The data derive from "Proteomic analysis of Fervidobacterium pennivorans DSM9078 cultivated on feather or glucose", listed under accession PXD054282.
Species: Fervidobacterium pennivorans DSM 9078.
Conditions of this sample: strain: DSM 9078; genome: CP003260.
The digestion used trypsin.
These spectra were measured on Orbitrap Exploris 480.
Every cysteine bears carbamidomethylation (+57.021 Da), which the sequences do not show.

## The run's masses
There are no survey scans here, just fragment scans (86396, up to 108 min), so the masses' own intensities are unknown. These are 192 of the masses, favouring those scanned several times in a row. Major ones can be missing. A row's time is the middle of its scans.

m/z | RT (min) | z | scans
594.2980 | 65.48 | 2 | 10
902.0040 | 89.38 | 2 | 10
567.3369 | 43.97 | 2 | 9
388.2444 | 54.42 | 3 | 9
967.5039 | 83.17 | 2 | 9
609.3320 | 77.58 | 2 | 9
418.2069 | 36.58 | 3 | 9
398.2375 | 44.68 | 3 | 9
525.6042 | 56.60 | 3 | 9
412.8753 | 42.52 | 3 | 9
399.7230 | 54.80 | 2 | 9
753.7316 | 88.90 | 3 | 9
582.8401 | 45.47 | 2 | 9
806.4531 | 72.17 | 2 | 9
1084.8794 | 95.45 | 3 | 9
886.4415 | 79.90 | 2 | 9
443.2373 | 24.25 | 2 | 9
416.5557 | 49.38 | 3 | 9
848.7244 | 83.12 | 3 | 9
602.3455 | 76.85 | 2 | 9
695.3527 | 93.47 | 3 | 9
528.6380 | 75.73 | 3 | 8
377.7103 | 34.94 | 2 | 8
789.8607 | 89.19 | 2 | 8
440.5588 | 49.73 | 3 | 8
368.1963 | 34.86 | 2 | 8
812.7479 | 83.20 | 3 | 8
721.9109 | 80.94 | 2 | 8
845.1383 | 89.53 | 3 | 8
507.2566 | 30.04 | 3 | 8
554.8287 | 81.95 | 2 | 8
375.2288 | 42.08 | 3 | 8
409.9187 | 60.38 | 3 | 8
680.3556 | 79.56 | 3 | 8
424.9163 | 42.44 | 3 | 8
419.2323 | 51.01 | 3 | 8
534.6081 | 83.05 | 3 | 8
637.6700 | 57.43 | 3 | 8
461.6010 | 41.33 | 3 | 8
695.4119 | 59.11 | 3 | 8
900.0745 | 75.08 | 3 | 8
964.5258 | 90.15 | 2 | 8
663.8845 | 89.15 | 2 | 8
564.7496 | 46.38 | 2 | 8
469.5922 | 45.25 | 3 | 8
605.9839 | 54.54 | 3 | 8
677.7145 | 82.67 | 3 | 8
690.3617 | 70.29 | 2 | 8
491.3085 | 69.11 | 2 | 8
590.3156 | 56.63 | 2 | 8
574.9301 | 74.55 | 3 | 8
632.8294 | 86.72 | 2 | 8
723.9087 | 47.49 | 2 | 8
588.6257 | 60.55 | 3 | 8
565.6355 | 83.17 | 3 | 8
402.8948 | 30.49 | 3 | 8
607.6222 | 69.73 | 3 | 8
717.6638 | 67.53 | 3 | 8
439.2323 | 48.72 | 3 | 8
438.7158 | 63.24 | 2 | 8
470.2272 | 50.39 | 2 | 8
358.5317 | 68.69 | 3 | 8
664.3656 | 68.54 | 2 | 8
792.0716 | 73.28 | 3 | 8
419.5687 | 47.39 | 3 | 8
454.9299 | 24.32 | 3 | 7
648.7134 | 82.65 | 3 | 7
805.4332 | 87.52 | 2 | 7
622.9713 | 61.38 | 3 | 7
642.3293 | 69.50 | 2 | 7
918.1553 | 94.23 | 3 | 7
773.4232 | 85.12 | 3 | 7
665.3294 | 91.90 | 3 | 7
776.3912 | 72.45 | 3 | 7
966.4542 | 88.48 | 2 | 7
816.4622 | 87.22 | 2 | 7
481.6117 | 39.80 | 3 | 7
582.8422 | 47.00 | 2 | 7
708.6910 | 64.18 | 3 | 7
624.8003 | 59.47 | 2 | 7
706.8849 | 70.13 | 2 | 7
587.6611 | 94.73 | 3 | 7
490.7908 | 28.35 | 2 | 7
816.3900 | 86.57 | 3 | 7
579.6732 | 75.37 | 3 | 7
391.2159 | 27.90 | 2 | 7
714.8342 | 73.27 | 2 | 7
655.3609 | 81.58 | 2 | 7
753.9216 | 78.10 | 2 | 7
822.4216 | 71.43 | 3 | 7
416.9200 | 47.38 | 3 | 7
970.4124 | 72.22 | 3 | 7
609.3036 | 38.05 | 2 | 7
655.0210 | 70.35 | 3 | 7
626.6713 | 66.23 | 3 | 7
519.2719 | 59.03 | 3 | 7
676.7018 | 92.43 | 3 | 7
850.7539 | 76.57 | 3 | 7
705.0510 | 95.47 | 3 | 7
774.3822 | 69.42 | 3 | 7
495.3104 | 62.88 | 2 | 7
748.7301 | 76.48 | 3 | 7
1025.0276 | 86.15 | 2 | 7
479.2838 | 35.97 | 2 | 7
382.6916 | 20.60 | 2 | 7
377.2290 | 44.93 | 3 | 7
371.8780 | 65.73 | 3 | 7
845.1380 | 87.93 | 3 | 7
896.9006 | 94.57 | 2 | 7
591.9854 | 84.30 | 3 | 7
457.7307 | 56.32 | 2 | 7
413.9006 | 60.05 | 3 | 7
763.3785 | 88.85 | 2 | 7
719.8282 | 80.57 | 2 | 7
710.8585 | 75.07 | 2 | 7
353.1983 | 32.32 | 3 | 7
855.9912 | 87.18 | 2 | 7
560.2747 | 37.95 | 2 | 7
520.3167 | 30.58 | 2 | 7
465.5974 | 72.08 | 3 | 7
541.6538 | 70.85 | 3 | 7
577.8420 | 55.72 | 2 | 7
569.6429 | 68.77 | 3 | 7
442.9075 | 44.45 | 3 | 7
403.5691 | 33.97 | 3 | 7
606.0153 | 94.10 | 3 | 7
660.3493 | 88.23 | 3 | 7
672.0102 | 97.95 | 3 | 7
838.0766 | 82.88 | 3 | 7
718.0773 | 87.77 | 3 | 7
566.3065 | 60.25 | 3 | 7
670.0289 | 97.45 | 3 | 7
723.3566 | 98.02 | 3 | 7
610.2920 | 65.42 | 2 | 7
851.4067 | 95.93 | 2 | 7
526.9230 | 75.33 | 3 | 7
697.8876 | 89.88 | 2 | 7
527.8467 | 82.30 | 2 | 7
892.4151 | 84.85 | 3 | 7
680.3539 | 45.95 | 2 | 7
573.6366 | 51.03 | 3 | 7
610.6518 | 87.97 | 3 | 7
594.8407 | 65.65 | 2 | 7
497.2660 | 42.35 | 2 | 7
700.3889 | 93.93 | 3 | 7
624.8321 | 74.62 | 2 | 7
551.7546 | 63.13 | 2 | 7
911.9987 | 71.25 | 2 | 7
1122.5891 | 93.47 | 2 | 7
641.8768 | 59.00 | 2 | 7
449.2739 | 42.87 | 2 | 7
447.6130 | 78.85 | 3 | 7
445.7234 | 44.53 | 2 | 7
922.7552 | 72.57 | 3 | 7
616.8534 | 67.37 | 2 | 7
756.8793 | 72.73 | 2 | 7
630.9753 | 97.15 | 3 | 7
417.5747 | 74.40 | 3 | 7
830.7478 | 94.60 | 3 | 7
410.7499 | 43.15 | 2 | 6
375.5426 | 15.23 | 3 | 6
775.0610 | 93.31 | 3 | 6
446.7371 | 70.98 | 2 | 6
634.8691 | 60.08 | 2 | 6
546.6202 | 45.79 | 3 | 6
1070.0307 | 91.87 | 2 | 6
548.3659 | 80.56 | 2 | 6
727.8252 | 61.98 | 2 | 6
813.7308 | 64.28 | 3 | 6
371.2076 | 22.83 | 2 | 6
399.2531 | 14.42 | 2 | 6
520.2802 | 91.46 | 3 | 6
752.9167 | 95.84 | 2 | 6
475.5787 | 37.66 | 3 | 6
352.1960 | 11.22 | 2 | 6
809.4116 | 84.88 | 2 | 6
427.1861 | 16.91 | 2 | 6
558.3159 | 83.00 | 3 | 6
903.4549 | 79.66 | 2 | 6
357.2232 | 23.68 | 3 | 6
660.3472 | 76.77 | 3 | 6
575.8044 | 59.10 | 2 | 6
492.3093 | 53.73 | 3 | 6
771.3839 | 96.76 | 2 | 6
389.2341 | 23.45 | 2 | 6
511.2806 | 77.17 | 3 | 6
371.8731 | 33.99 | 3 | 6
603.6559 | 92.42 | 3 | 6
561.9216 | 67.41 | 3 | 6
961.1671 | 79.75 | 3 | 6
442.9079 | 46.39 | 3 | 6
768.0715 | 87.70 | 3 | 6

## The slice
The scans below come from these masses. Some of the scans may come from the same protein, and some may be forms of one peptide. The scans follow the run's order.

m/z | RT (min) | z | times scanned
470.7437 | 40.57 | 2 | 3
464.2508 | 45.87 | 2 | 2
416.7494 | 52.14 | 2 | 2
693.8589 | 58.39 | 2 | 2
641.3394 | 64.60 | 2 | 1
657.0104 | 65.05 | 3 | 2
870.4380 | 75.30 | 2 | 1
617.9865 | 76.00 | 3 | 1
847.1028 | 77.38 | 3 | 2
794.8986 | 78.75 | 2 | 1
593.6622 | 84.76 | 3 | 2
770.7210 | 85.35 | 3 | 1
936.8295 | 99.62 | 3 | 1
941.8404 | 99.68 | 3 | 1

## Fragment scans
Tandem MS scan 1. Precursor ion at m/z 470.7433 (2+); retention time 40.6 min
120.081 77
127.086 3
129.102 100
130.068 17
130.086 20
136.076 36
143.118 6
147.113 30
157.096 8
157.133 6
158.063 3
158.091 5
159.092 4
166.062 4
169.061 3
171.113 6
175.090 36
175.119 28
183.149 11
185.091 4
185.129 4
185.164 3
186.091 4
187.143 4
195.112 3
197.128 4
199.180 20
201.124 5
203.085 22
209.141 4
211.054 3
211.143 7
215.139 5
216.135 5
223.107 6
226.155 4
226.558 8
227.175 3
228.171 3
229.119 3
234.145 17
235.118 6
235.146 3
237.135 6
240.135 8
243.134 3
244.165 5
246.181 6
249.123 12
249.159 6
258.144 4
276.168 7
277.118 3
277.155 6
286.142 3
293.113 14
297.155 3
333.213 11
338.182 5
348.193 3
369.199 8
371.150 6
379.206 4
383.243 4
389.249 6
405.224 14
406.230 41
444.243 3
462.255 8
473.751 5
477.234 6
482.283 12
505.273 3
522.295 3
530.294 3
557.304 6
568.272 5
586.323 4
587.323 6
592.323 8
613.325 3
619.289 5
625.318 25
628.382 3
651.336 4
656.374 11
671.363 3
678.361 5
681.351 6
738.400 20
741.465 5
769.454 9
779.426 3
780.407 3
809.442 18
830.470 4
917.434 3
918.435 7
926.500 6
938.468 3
Likeliest peptide: MAIYEVSK [confident]
Fragment annotation:
129.10	y1-H2O
130.09	y1-NH3
136.08	imm. Y
147.11	y1
175.09	a2
203.09	b2
216.14	y2-H2O
234.15	y2
333.21	y3
348.19	int(AIY)
405.22	y7 2+
444.24	y4-H2O
462.26	y4
477.23	int(AIYE)
625.32	y5
738.40	y6
809.44	y7

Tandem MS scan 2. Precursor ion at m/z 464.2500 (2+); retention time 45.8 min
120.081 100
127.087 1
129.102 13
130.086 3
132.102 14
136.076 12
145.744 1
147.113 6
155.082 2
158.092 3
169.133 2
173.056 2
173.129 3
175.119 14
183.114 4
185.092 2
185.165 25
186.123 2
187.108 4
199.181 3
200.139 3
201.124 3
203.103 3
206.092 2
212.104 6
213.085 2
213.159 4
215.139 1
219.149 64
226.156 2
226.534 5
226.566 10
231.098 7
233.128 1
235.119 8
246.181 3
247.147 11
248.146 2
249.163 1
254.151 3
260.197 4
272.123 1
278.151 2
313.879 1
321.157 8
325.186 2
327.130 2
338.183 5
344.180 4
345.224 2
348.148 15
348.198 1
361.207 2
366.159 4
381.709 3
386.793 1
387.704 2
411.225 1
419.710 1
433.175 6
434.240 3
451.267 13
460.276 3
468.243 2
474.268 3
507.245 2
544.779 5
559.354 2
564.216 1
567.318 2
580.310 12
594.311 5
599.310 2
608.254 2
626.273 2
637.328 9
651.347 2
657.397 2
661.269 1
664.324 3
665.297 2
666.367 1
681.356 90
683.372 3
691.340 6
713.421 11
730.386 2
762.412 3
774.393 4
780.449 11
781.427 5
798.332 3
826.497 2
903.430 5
Likeliest peptide: FVTEIYR [tentative]; FVTELYR [tentative]
Leucine and isoleucine cannot be told apart here.
Fragment annotation (best match):
120.08	imm. F
136.08	imm. Y
158.09	y1-NH3
173.13	int(VT-CO)
175.12	y1
183.11	int(VT-H2O)
201.12	int(VT)
203.10	int(TE-CO)
213.09	int(TE-H2O)
219.15	a2
231.10	int(TE)
247.15	b2
321.16	y2-NH3
338.18	y2
344.18	int(TEI)
348.20	b3
381.71	y6-H2O 2+
434.24	y3-NH3
451.27	y3
507.25	int(TEIY)
580.31	y4
664.32	y5-NH3
681.36	y5
762.41	y6-H2O

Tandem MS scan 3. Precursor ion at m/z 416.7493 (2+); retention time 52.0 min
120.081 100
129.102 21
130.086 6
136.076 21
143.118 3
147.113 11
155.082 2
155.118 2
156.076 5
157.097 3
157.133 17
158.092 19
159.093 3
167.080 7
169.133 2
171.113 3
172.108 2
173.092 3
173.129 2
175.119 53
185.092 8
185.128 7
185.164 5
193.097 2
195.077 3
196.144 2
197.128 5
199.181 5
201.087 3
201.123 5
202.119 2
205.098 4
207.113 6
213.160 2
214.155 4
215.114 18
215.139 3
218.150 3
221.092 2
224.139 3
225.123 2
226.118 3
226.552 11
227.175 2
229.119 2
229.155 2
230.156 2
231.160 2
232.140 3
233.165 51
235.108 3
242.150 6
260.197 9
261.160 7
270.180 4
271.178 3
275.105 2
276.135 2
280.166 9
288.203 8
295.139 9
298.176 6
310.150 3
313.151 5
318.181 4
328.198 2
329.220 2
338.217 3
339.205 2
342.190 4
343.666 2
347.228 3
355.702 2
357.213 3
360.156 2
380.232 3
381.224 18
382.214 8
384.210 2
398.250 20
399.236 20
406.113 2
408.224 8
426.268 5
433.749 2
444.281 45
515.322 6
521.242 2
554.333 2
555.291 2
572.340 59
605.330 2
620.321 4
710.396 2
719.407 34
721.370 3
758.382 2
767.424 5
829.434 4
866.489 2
Likeliest peptide: LFGAPSIK [confident]
Fragment annotation:
120.08	imm. F
129.10	y1-H2O
130.09	y1-NH3
147.11	y1
157.10	int(PS-CO)
167.08	int(PS-H2O)
173.13	int(SI-CO)
185.09	int(PS)
201.12	int(SI)
205.10	int(FG)
226.12	int(GAP)
233.17	a2
260.20	y2
261.16	b2
276.14	int(FGA)
280.17	int(PSI-H2O)
298.18	int(PSI)
313.15	int(GAPS)
318.18	b3
329.22	y3-H2O
347.23	y3
426.27	y4-H2O
444.28	y4
515.32	y5
554.33	y6-H2O
555.29	b6-H2O
572.34	y6
719.41	y7

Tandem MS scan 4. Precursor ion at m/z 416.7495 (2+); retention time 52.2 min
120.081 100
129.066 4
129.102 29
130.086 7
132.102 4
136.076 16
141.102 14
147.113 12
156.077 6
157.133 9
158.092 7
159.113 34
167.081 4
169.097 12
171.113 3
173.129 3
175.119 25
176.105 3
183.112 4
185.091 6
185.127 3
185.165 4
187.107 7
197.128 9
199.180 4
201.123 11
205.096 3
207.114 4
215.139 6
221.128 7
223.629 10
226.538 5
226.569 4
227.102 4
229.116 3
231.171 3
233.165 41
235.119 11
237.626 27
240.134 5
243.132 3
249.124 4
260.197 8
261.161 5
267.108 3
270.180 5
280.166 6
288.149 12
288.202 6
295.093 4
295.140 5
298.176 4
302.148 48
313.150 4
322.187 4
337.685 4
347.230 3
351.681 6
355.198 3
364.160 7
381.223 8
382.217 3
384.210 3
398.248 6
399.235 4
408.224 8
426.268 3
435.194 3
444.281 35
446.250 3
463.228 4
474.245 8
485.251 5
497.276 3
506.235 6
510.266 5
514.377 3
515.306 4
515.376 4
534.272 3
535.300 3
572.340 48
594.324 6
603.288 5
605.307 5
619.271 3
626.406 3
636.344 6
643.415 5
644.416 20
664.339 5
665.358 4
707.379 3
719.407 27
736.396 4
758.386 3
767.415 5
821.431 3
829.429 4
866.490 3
The same precursor as scan 3 and at about the same time. The peaks in common include that scan's b2, y1, y2, y3, y4, y6 and y7.
Likeliest peptide: LFGAPSIK [confident]
Fragment annotation:
120.08	imm. F
129.10	y1-H2O
130.09	y1-NH3
147.11	y1
233.17	a2
260.20	y2
261.16	b2
280.17	int(PSI-H2O)
298.18	int(PSI)
313.15	int(GAPS)
347.23	y3
426.27	y4-H2O
444.28	y4
572.34	y6
719.41	y7

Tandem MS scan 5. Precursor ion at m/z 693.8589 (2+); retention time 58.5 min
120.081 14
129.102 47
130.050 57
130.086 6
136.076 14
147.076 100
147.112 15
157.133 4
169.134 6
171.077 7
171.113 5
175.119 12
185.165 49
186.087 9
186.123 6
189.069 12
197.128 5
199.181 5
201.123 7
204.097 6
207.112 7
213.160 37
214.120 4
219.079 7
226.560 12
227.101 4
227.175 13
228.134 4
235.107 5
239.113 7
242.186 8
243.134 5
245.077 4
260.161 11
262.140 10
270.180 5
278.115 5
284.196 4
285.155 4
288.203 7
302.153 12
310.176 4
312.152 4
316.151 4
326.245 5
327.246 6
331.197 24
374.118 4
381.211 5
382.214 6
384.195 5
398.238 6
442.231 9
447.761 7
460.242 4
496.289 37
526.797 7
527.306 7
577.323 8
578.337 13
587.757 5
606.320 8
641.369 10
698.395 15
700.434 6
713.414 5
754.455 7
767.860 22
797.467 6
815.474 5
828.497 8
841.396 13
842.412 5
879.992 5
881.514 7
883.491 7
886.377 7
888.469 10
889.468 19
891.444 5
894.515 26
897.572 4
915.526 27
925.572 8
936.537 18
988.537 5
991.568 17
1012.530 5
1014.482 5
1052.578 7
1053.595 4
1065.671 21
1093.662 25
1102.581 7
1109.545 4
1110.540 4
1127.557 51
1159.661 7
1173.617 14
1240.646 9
Likeliest peptide: IKVGENLEEDIQ [confident]
Fragment annotation:
130.05	y1-NH3
147.08	y1
242.19	b2
243.13	y2-NH3
260.16	y2
374.12	int(EED)
641.37	b6
754.46	b7
883.49	b8
1012.53	b9
1109.55	b10-H2O
1110.54	b10-NH3
1127.56	b10
1240.65	b11

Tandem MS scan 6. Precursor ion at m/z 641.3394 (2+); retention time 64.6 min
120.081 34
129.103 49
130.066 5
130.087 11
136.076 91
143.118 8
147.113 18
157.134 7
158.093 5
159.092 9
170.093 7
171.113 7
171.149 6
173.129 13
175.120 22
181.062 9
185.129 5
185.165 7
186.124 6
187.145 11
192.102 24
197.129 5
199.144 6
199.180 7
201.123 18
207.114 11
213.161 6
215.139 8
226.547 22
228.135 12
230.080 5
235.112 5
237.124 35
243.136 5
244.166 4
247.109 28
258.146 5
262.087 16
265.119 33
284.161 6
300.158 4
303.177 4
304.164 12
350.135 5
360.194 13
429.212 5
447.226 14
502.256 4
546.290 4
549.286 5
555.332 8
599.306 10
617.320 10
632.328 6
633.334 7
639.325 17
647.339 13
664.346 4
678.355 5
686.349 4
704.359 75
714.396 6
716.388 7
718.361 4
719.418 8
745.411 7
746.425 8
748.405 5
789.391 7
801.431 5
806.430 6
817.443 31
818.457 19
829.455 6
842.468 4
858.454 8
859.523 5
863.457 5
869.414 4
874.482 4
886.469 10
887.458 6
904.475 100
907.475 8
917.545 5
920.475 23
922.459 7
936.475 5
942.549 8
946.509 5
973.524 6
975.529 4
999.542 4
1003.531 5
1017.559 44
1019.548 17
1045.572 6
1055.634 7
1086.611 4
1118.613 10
Likeliest peptide: YTISIGTIEER [confident]
Fragment annotation:
136.08	imm. Y
143.12	int(IG-CO)
158.09	y1-NH3
171.11	int(IG)
173.13	int(IS-CO)
175.12	y1
187.15	int(TI-CO)
197.13	int(TI-H2O)
201.12	int(IS)
215.14	int(TI)
237.12	a2
243.14	int(IE)
247.11	b2-H2O
258.15	int(SIG)
265.12	b2
304.16	y2
360.19	b3-H2O
447.23	b4-H2O
546.29	y4
632.33	p-H2O 2+
647.34	y5
686.35	y6-H2O
704.36	y6
817.44	y7
886.47	y8-H2O
887.46	y8-NH3
904.48	y8
999.54	y9-H2O
1017.56	y9
1118.61	y10

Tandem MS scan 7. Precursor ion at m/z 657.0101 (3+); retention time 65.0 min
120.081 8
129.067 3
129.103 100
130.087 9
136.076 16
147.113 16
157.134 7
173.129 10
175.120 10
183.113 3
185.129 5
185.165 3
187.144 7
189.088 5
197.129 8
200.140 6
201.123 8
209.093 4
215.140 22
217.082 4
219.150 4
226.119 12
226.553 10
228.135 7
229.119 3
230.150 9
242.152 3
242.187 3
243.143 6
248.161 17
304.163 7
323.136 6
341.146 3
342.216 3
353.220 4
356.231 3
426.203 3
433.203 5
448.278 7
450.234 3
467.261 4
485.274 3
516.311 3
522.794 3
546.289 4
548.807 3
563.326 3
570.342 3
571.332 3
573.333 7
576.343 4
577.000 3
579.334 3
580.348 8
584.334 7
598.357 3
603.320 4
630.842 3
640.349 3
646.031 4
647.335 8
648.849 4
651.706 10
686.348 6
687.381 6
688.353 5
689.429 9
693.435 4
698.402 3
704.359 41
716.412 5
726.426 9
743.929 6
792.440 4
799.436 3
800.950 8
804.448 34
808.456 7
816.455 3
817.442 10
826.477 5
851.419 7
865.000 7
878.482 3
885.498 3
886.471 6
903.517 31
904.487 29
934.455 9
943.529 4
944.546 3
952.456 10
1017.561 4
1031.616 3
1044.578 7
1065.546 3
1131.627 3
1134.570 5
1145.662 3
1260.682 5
Against scan 6, this peptide measures about 687.34 Da heavier. The peaks in common include scan 6's y1, y2, y4, y5, y6, y7, y8 and y9. Shifted by that mass: scan 6's b2 to 952.46 (b8 here).
Likeliest peptide: TKIETDYTISIGTIEER [confident]
Fragment annotation:
136.08	imm. Y
175.12	y1
230.15	b2
304.16	y2
433.20	y3
546.29	y4
573.33	b5
647.34	y5
686.35	y6-H2O
688.35	b6
704.36	y6
799.44	y7-H2O
817.44	y7
851.42	b7
886.47	y8-H2O
904.49	y8
934.46	b8-H2O
952.46	b8
1017.56	y9
1065.55	b9
1134.57	b10-H2O
Probably mixed in: ELKNLLDNKVDLQSITK (3+, m/z 657.71): y1 147.11, y2 248.16, y4 448.28, b4 485.27, b5 598.36, y7 804.45, y8 903.52, y9 1031.62, y10 1145.66, y11 1260.68

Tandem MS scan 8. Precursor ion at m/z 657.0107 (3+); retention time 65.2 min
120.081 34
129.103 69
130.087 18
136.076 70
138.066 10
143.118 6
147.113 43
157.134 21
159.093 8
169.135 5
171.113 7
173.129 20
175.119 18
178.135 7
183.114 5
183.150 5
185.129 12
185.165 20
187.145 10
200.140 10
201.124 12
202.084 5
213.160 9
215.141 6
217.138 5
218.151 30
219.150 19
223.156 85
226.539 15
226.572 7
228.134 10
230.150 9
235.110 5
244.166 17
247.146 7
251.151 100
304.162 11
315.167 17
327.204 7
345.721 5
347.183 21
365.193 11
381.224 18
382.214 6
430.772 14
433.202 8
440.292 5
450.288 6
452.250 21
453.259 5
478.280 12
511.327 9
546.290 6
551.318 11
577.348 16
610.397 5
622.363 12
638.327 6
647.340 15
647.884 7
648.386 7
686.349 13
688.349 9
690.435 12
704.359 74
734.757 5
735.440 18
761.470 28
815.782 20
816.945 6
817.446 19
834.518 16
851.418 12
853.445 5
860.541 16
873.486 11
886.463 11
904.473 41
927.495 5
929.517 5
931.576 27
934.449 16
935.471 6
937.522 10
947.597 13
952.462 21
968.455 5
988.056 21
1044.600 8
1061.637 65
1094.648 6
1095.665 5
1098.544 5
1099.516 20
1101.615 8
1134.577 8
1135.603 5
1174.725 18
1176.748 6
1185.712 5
Same precursor as scan 7 and at about the same time. Shared peaks include that scan's y1, y2, y3, y4, y5, y6, y7 and y8.
Likeliest peptide: TKIETDYTISIGTIEER [confident]
Fragment annotation:
136.08	imm. Y
175.12	y1
230.15	b2
304.16	y2
315.17	y5-H2O 2+
433.20	y3
546.29	y4
647.34	y5
686.35	y6-H2O
688.35	b6
704.36	y6
817.45	y7
851.42	b7
886.46	y8-H2O
904.47	y8
934.45	b8-H2O
952.46	b8
1134.58	b10-H2O

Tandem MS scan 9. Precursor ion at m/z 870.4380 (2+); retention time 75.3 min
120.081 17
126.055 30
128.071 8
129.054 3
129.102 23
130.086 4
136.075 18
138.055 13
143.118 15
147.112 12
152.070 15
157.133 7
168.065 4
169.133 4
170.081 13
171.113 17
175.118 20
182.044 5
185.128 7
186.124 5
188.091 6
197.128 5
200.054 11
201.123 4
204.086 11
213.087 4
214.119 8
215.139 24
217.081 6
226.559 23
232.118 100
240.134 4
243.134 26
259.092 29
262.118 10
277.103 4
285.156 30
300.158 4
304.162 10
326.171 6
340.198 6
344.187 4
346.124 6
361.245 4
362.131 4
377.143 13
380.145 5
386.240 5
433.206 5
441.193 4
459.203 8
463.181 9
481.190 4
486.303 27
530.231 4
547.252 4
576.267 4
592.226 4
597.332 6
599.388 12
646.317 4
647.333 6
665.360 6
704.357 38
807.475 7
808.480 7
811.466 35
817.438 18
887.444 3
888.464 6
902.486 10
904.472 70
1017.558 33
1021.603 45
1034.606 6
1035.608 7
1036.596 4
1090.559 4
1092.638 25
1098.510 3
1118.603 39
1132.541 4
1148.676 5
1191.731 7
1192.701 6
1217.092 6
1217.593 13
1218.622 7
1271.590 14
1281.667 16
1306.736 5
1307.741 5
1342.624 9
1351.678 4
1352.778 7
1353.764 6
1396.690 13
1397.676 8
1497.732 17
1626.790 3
Relative to scan 7, this peptide measures about 229.15 Da lighter. Shared peaks include that scan's y1, y2, y3, y5, y6, y7, y8 and y9. Shifted by that mass: that scan's b5 to 344.19 (b3 here), b6 to 459.20 (b4 here).
Likeliest peptide: IETDYTISIGTIEER [confident]
Fragment annotation:
136.08	imm. Y
175.12	y1
215.14	a2
243.13	b2
304.16	y2
326.17	b3-H2O
344.19	b3
346.12	int(ETD)
380.15	int(TDY)
433.21	y3
441.19	b4-H2O
459.20	b4
481.19	int(TDYT)
647.33	y5
704.36	y6
817.44	y7
887.44	y8-NH3
904.47	y8
1017.56	y9
1118.60	y10
1281.67	y11
1396.69	y12
1497.73	y13
1626.79	y14

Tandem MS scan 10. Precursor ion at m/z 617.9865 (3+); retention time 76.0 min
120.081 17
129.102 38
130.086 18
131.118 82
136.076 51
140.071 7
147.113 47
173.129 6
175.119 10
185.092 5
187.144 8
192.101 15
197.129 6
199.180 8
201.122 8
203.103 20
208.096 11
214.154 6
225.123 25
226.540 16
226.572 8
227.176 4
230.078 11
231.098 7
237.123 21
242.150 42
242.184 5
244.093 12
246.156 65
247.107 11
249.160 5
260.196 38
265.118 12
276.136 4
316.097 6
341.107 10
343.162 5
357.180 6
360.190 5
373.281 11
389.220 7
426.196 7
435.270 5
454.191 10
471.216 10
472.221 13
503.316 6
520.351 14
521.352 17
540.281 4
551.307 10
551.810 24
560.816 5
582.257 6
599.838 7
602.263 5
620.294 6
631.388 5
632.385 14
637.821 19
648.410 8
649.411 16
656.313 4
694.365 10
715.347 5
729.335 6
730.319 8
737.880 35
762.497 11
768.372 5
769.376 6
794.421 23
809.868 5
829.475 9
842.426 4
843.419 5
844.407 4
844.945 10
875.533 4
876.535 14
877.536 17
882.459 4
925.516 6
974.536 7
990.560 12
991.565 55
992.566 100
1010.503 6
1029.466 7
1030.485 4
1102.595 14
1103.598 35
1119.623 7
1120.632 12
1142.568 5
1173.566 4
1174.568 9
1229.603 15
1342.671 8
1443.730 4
Likeliest peptide: YTISIGTIEERVEDAR [fairly confident]
Fragment annotation:
136.08	imm. Y
175.12	y1
237.12	a2
246.16	y2
247.11	b2-H2O
265.12	b2
360.19	b3-H2O
637.82	y11 2+
694.37	y12 2+
737.88	y13 2+
794.42	y14 2+
844.95	y15 2+

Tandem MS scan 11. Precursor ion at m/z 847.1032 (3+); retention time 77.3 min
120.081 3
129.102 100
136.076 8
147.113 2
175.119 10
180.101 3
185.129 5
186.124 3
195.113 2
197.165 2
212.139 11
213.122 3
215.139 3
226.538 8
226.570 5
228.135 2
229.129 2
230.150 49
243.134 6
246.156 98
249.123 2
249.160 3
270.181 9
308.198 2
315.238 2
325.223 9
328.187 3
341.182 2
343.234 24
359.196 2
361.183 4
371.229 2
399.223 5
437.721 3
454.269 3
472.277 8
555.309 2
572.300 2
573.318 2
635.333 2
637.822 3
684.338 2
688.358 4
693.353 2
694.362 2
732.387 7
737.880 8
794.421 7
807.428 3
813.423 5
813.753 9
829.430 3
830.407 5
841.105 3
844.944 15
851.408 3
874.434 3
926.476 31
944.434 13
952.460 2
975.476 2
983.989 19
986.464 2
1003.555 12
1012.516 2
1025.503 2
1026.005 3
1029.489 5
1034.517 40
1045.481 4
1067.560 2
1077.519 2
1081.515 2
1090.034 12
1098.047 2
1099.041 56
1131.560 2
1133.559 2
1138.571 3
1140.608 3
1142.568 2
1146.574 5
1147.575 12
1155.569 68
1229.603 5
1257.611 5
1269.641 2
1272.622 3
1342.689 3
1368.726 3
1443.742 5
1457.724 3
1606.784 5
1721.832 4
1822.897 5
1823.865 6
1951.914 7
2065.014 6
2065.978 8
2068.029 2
Against scan 8, the neutral mass is about 570.28 Da heavier. Shared peaks include scan 8's b2, b6, b7, b8 and y1. Moved by the same mass: scan 8's y2 to 874.43 (y7 here).
Likeliest peptide: TKIETDYTISIGTIEERVEDAR [confident]
Fragment annotation:
136.08	imm. Y
175.12	y1
212.14	b2-H2O
213.12	b2-NH3
215.14	int(TI)
229.13	y2-NH3
230.15	b2
243.13	int(IE)
246.16	y2
315.24	a3
325.22	b3-H2O
343.23	b3
361.18	y3
371.23	int(KIE)
437.72	y7 2+
454.27	b4-H2O
472.28	b4
555.31	b5-H2O
637.82	y11 2+
688.36	b6
694.36	y12 2+
737.88	y13 2+
794.42	y14 2+
813.42	y21 3+
813.75	y21 3+ M+1
841.11	p-H2O 3+
844.94	y15 2+
851.41	b7
874.43	y7
926.48	y16 2+
952.46	b8
975.48	y17-NH3 2+
983.99	y17 2+
1025.50	y18-H2O 2+
1026.01	y18-NH3 2+
1034.52	y18 2+
1090.03	y19-H2O 2+
1099.04	y19 2+
1138.57	b20-H2O 2+
1146.57	y20-H2O 2+
1147.58	b20 2+
1155.57	y20 2+
1257.61	y11-NH3
1457.72	y13-NH3
2068.03	y18

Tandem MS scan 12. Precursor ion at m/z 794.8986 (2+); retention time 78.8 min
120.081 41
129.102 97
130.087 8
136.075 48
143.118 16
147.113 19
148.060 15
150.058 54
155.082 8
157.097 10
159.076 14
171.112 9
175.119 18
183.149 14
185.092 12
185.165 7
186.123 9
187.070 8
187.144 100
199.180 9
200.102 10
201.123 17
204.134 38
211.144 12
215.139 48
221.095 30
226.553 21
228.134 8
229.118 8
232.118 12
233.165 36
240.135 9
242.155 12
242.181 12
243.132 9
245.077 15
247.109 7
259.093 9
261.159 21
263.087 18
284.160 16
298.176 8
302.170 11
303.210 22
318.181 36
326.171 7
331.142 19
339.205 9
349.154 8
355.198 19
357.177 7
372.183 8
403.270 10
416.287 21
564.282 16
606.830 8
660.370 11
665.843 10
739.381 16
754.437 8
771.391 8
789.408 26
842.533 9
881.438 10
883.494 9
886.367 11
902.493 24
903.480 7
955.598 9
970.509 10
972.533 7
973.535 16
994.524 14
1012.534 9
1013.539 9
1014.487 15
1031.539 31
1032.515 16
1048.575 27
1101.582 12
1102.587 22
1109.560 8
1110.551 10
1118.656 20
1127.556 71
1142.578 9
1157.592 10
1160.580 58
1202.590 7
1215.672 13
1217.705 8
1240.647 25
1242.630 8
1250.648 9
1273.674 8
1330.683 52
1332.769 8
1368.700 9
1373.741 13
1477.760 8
Against scan 5, this peptide measures about 202.08 Da heavier. Recurring here: that scan's b8, b9, b10 and b11. Moved by the same mass: scan 5's y1 to 349.15 (y3 here).
Likeliest peptide: IKVGENLEEDIQAM [confident]
Fragment annotation:
150.06	y1
221.10	y2
331.14	y3-H2O
349.15	y3
564.28	b10 2+
883.49	b8
994.52	b9-H2O
1012.53	b9
1013.54	b9 M+1
1127.56	b10
1240.65	b11
1368.70	b12

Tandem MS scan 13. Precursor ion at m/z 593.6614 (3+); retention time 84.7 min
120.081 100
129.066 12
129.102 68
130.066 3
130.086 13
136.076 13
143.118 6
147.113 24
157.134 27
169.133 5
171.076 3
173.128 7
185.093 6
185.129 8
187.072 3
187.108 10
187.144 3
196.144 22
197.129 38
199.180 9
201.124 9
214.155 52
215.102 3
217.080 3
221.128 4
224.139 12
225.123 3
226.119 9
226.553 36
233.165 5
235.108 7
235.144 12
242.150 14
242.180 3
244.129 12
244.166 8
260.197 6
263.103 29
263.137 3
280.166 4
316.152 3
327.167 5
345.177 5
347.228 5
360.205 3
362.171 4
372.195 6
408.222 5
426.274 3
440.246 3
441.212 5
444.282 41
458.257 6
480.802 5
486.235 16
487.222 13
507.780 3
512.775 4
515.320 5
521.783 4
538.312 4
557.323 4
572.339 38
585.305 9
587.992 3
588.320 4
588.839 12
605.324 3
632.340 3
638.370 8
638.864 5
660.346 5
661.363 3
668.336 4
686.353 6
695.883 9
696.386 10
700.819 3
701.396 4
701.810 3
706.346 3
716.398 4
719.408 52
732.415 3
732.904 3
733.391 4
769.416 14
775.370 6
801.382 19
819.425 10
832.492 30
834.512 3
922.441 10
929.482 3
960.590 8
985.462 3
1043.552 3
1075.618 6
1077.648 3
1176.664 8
Against scan 4, this peptide measures about 946.48 Da heavier. Shared peaks include scan 4's y1, y2, y3, y4, y6 and y7.
Likeliest peptide: QIFDVTDKLFGAPSIK [confident]
Fragment annotation:
120.08	imm. F
129.07	int(GA)
129.10	y1-H2O
130.09	y1-NH3
147.11	y1
173.13	int(VT-CO)
185.09	int(PS)
187.11	int(DV-CO)
201.12	int(VT)
214.16	a2
215.10	int(DV)
217.08	int(TD)
224.14	b2-H2O
225.12	b2-NH3
226.12	int(GAP)
235.11	int(FD-CO)
242.15	b2
244.13	int(DK)
260.20	y2
263.10	int(FD)
316.15	int(DVT)
327.17	int(TDK-H2O)
345.18	int(TDK)
347.23	y3
360.21	y7 2+
362.17	int(FDV)
372.20	b3-NH3
426.27	y4-H2O
444.28	y4
480.80	y9 2+
486.24	b4-H2O
487.22	b4-NH3
515.32	y5
521.78	b9-H2O 2+
538.31	y10 2+
572.34	y6
585.31	b5-H2O
587.99	p-NH3 3+
588.84	y11 2+
638.37	y12 2+
686.35	b6-H2O
695.88	y13 2+
696.39	y13 2+ M+1
701.40	y7-H2O
719.41	y7
769.42	y14 2+
801.38	b7-H2O
832.49	y8
929.48	b8-H2O
960.59	y9
1043.55	b9-NH3
1075.62	y10
1176.66	y11

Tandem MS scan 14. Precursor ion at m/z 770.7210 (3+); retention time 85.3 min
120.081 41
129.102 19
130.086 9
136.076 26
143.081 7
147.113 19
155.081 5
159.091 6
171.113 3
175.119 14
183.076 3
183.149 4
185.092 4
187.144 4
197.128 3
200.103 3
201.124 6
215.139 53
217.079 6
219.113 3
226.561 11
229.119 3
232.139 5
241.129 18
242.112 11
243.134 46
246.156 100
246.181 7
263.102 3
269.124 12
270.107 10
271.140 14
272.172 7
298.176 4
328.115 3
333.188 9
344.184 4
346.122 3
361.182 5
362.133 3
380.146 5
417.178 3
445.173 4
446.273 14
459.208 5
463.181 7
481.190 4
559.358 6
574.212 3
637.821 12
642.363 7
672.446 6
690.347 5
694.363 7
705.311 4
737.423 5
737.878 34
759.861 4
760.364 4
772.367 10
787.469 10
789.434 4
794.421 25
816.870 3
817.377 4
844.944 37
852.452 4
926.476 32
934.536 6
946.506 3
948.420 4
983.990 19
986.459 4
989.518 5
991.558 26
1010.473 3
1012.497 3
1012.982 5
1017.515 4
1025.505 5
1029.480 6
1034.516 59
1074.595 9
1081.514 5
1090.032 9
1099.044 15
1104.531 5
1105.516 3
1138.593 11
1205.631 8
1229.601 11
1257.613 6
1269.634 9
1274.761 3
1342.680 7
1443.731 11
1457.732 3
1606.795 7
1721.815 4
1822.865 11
Relative to scan 11, the neutral mass is about 229.15 Da lighter. The peaks in common include that scan's y12 2+, y13 2+, y14 2+, y15 2+, y16 2+, y17 2+, y18 2+ and y19 2+. Moved by the same mass: scan 11's b4 to 243.13 (b2 here), b6 to 459.21 (b4 here).
Likeliest peptide: IETDYTISIGTIEERVEDAR [confident]
Fragment annotation:
136.08	imm. Y
171.11	int(IG)
175.12	y1
201.12	int(IS)
215.14	a2
229.12	int(VE)
243.13	b2
246.16	y2
328.12	int(ETD-H2O)
344.18	b3
346.12	int(ETD)
361.18	y3
362.13	int(TDY-H2O)
380.15	int(TDY)
459.21	b4
481.19	int(TDYT)
637.82	y11 2+
694.36	y12 2+
705.31	b6-H2O
737.88	y13 2+
794.42	y14 2+
844.94	y15 2+
926.48	y16 2+
983.99	y17 2+
986.46	y8-NH3
1025.51	y18-H2O 2+
1034.52	y18 2+
1090.03	y19-H2O 2+
1099.04	y19 2+
1257.61	y11-NH3
1457.73	y13-NH3
Probably mixed in: AAQMM[+15.9949]GFDLILTGR (2+, m/z 770.39): b2 143.08, y2 232.14, b3 271.14, y3 333.19, y4 446.27, y5 559.36, y7 787.47, y8 934.54, y9 991.56, y10 1138.59, y11 1269.63

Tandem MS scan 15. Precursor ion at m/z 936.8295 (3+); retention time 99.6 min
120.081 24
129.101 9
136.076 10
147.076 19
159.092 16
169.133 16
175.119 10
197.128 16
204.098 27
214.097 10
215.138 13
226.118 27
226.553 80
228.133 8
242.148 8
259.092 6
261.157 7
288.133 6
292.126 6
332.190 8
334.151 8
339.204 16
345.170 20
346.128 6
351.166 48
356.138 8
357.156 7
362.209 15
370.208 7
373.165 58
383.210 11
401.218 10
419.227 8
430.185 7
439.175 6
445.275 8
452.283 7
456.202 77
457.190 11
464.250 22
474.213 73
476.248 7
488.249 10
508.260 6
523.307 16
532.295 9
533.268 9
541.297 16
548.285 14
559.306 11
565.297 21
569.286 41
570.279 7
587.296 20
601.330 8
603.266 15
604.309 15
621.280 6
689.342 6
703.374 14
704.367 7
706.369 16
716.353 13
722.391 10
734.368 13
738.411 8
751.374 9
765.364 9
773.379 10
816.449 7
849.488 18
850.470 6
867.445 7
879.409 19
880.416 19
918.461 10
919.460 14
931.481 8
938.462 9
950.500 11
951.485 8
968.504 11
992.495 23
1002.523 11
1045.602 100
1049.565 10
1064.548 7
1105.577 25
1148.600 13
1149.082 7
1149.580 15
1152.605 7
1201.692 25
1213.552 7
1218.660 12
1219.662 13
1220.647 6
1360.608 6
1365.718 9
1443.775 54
Likeliest peptide: AAVQYAVLDAFSEEIGVPVYQILGGAK [confident]
Fragment annotation:
120.08	imm. F
129.10	y1-H2O
136.08	imm. Y
242.15	b3
332.19	y4
370.21	b4
445.28	y5
523.31	y10 2+
533.27	b5
604.31	b6
703.37	b7
816.45	b8
849.49	y8
931.48	b9
1002.52	b10
1045.60	y10
1149.58	b11
1201.69	y12

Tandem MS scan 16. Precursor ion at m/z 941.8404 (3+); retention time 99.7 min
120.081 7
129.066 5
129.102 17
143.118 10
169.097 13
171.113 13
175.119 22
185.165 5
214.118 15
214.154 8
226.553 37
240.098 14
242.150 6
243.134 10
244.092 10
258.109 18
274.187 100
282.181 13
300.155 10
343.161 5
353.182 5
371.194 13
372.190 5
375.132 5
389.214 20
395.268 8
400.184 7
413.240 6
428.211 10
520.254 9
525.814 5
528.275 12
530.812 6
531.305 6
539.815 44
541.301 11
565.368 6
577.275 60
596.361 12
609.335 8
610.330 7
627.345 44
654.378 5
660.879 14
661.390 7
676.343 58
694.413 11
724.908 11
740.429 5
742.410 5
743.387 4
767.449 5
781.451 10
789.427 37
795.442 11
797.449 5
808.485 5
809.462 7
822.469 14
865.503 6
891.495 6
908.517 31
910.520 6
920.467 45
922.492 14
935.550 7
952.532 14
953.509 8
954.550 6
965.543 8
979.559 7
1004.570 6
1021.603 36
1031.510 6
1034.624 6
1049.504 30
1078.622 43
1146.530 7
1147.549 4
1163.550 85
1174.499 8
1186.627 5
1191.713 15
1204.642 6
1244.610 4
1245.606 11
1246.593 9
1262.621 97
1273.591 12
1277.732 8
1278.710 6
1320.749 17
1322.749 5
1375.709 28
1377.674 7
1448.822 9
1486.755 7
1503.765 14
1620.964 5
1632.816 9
Likeliest peptide: VNGEKVPALLGLEQIVNEMIVGMDVR [confident]
Fragment annotation:
143.12	int(LG-CO)
169.10	int(PA)
171.11	int(LG)
175.12	y1
214.12	b2
214.15	int(QI-CO)
240.10	int(EQ-H2O)
242.15	int(QI)
243.13	int(LE)
244.09	int(NE)
258.11	int(EQ)
274.19	y2
282.18	int(PAL)
300.16	int(GLE)
343.16	int(VNE)
353.18	int(LEQ-H2O)
371.19	int(LEQ)
372.19	y3-NH3
375.13	int(NEM)
389.21	y3
395.27	int(PALL)
400.18	b4
413.24	int(LGLE)
428.21	int(GLEQ)
520.25	y4
528.28	b5
530.81	b11-H2O 2+
531.31	b11-NH3 2+
539.82	b11 2+
565.37	int(PALLGL)
577.28	y5
596.36	b12 2+
609.34	b6-H2O
627.35	b6
660.88	b13 2+
676.34	y6
724.91	b14 2+
781.45	b15 2+
789.43	y7
795.44	b8
822.47	b16-NH3 2+
891.50	b9-NH3
908.52	b9
920.47	y8
952.53	b18 2+
1004.57	b10-NH3
1021.60	b10
1049.50	y9
1078.62	b11
1146.53	y10-NH3
1163.55	y10
1191.71	b12
1244.61	y11-H2O
1262.62	y11
1320.75	b13
1375.71	y12
1503.77	y13
1632.82	y14

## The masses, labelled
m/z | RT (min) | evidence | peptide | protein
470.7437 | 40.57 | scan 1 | MAIYEVSK | Dipeptide epimerase (H9UEW0)
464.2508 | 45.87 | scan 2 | FVTEIYR (I or L uncertain) | Dipeptide epimerase (H9UEW0)
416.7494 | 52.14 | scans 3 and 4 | LFGAPSIK | Dipeptide epimerase (H9UEW0)
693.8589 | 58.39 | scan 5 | IKVGENLEEDIQ | Dipeptide epimerase (H9UEW0)
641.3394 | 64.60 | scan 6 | YTISIGTIEER | Dipeptide epimerase (H9UEW0)
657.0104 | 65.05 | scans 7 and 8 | TKIETDYTISIGTIEER | Dipeptide epimerase (H9UEW0)
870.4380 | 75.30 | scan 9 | IETDYTISIGTIEER | Dipeptide epimerase (H9UEW0)
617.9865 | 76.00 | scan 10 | YTISIGTIEERVEDAR | Dipeptide epimerase (H9UEW0)
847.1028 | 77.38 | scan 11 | TKIETDYTISIGTIEERVEDAR | Dipeptide epimerase (H9UEW0)
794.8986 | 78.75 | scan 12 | IKVGENLEEDIQAM | Dipeptide epimerase (H9UEW0)
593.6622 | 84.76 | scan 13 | QIFDVTDKLFGAPSIK | Dipeptide epimerase (H9UEW0)
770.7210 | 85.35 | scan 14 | IETDYTISIGTIEERVEDAR | Dipeptide epimerase (H9UEW0)
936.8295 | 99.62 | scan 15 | AAVQYAVLDAFSEEIGVPVYQILGGAK | Dipeptide epimerase (H9UEW0)
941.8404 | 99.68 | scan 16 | VNGEKVPALLGLEQIVNEMIVGMDVR | Dipeptide epimerase (H9UEW0)

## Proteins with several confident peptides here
- Scans 1, 2, 3, 4, 5, 6, 7, 8, 9, 10, 11, 12, 13, 14, 15 and 16: 14 peptides of Dipeptide epimerase (Ferpe_2005, H9UEW0). These scans cover residues 55-80, 84-148, 160-181 and 201-207 of its 342 residues.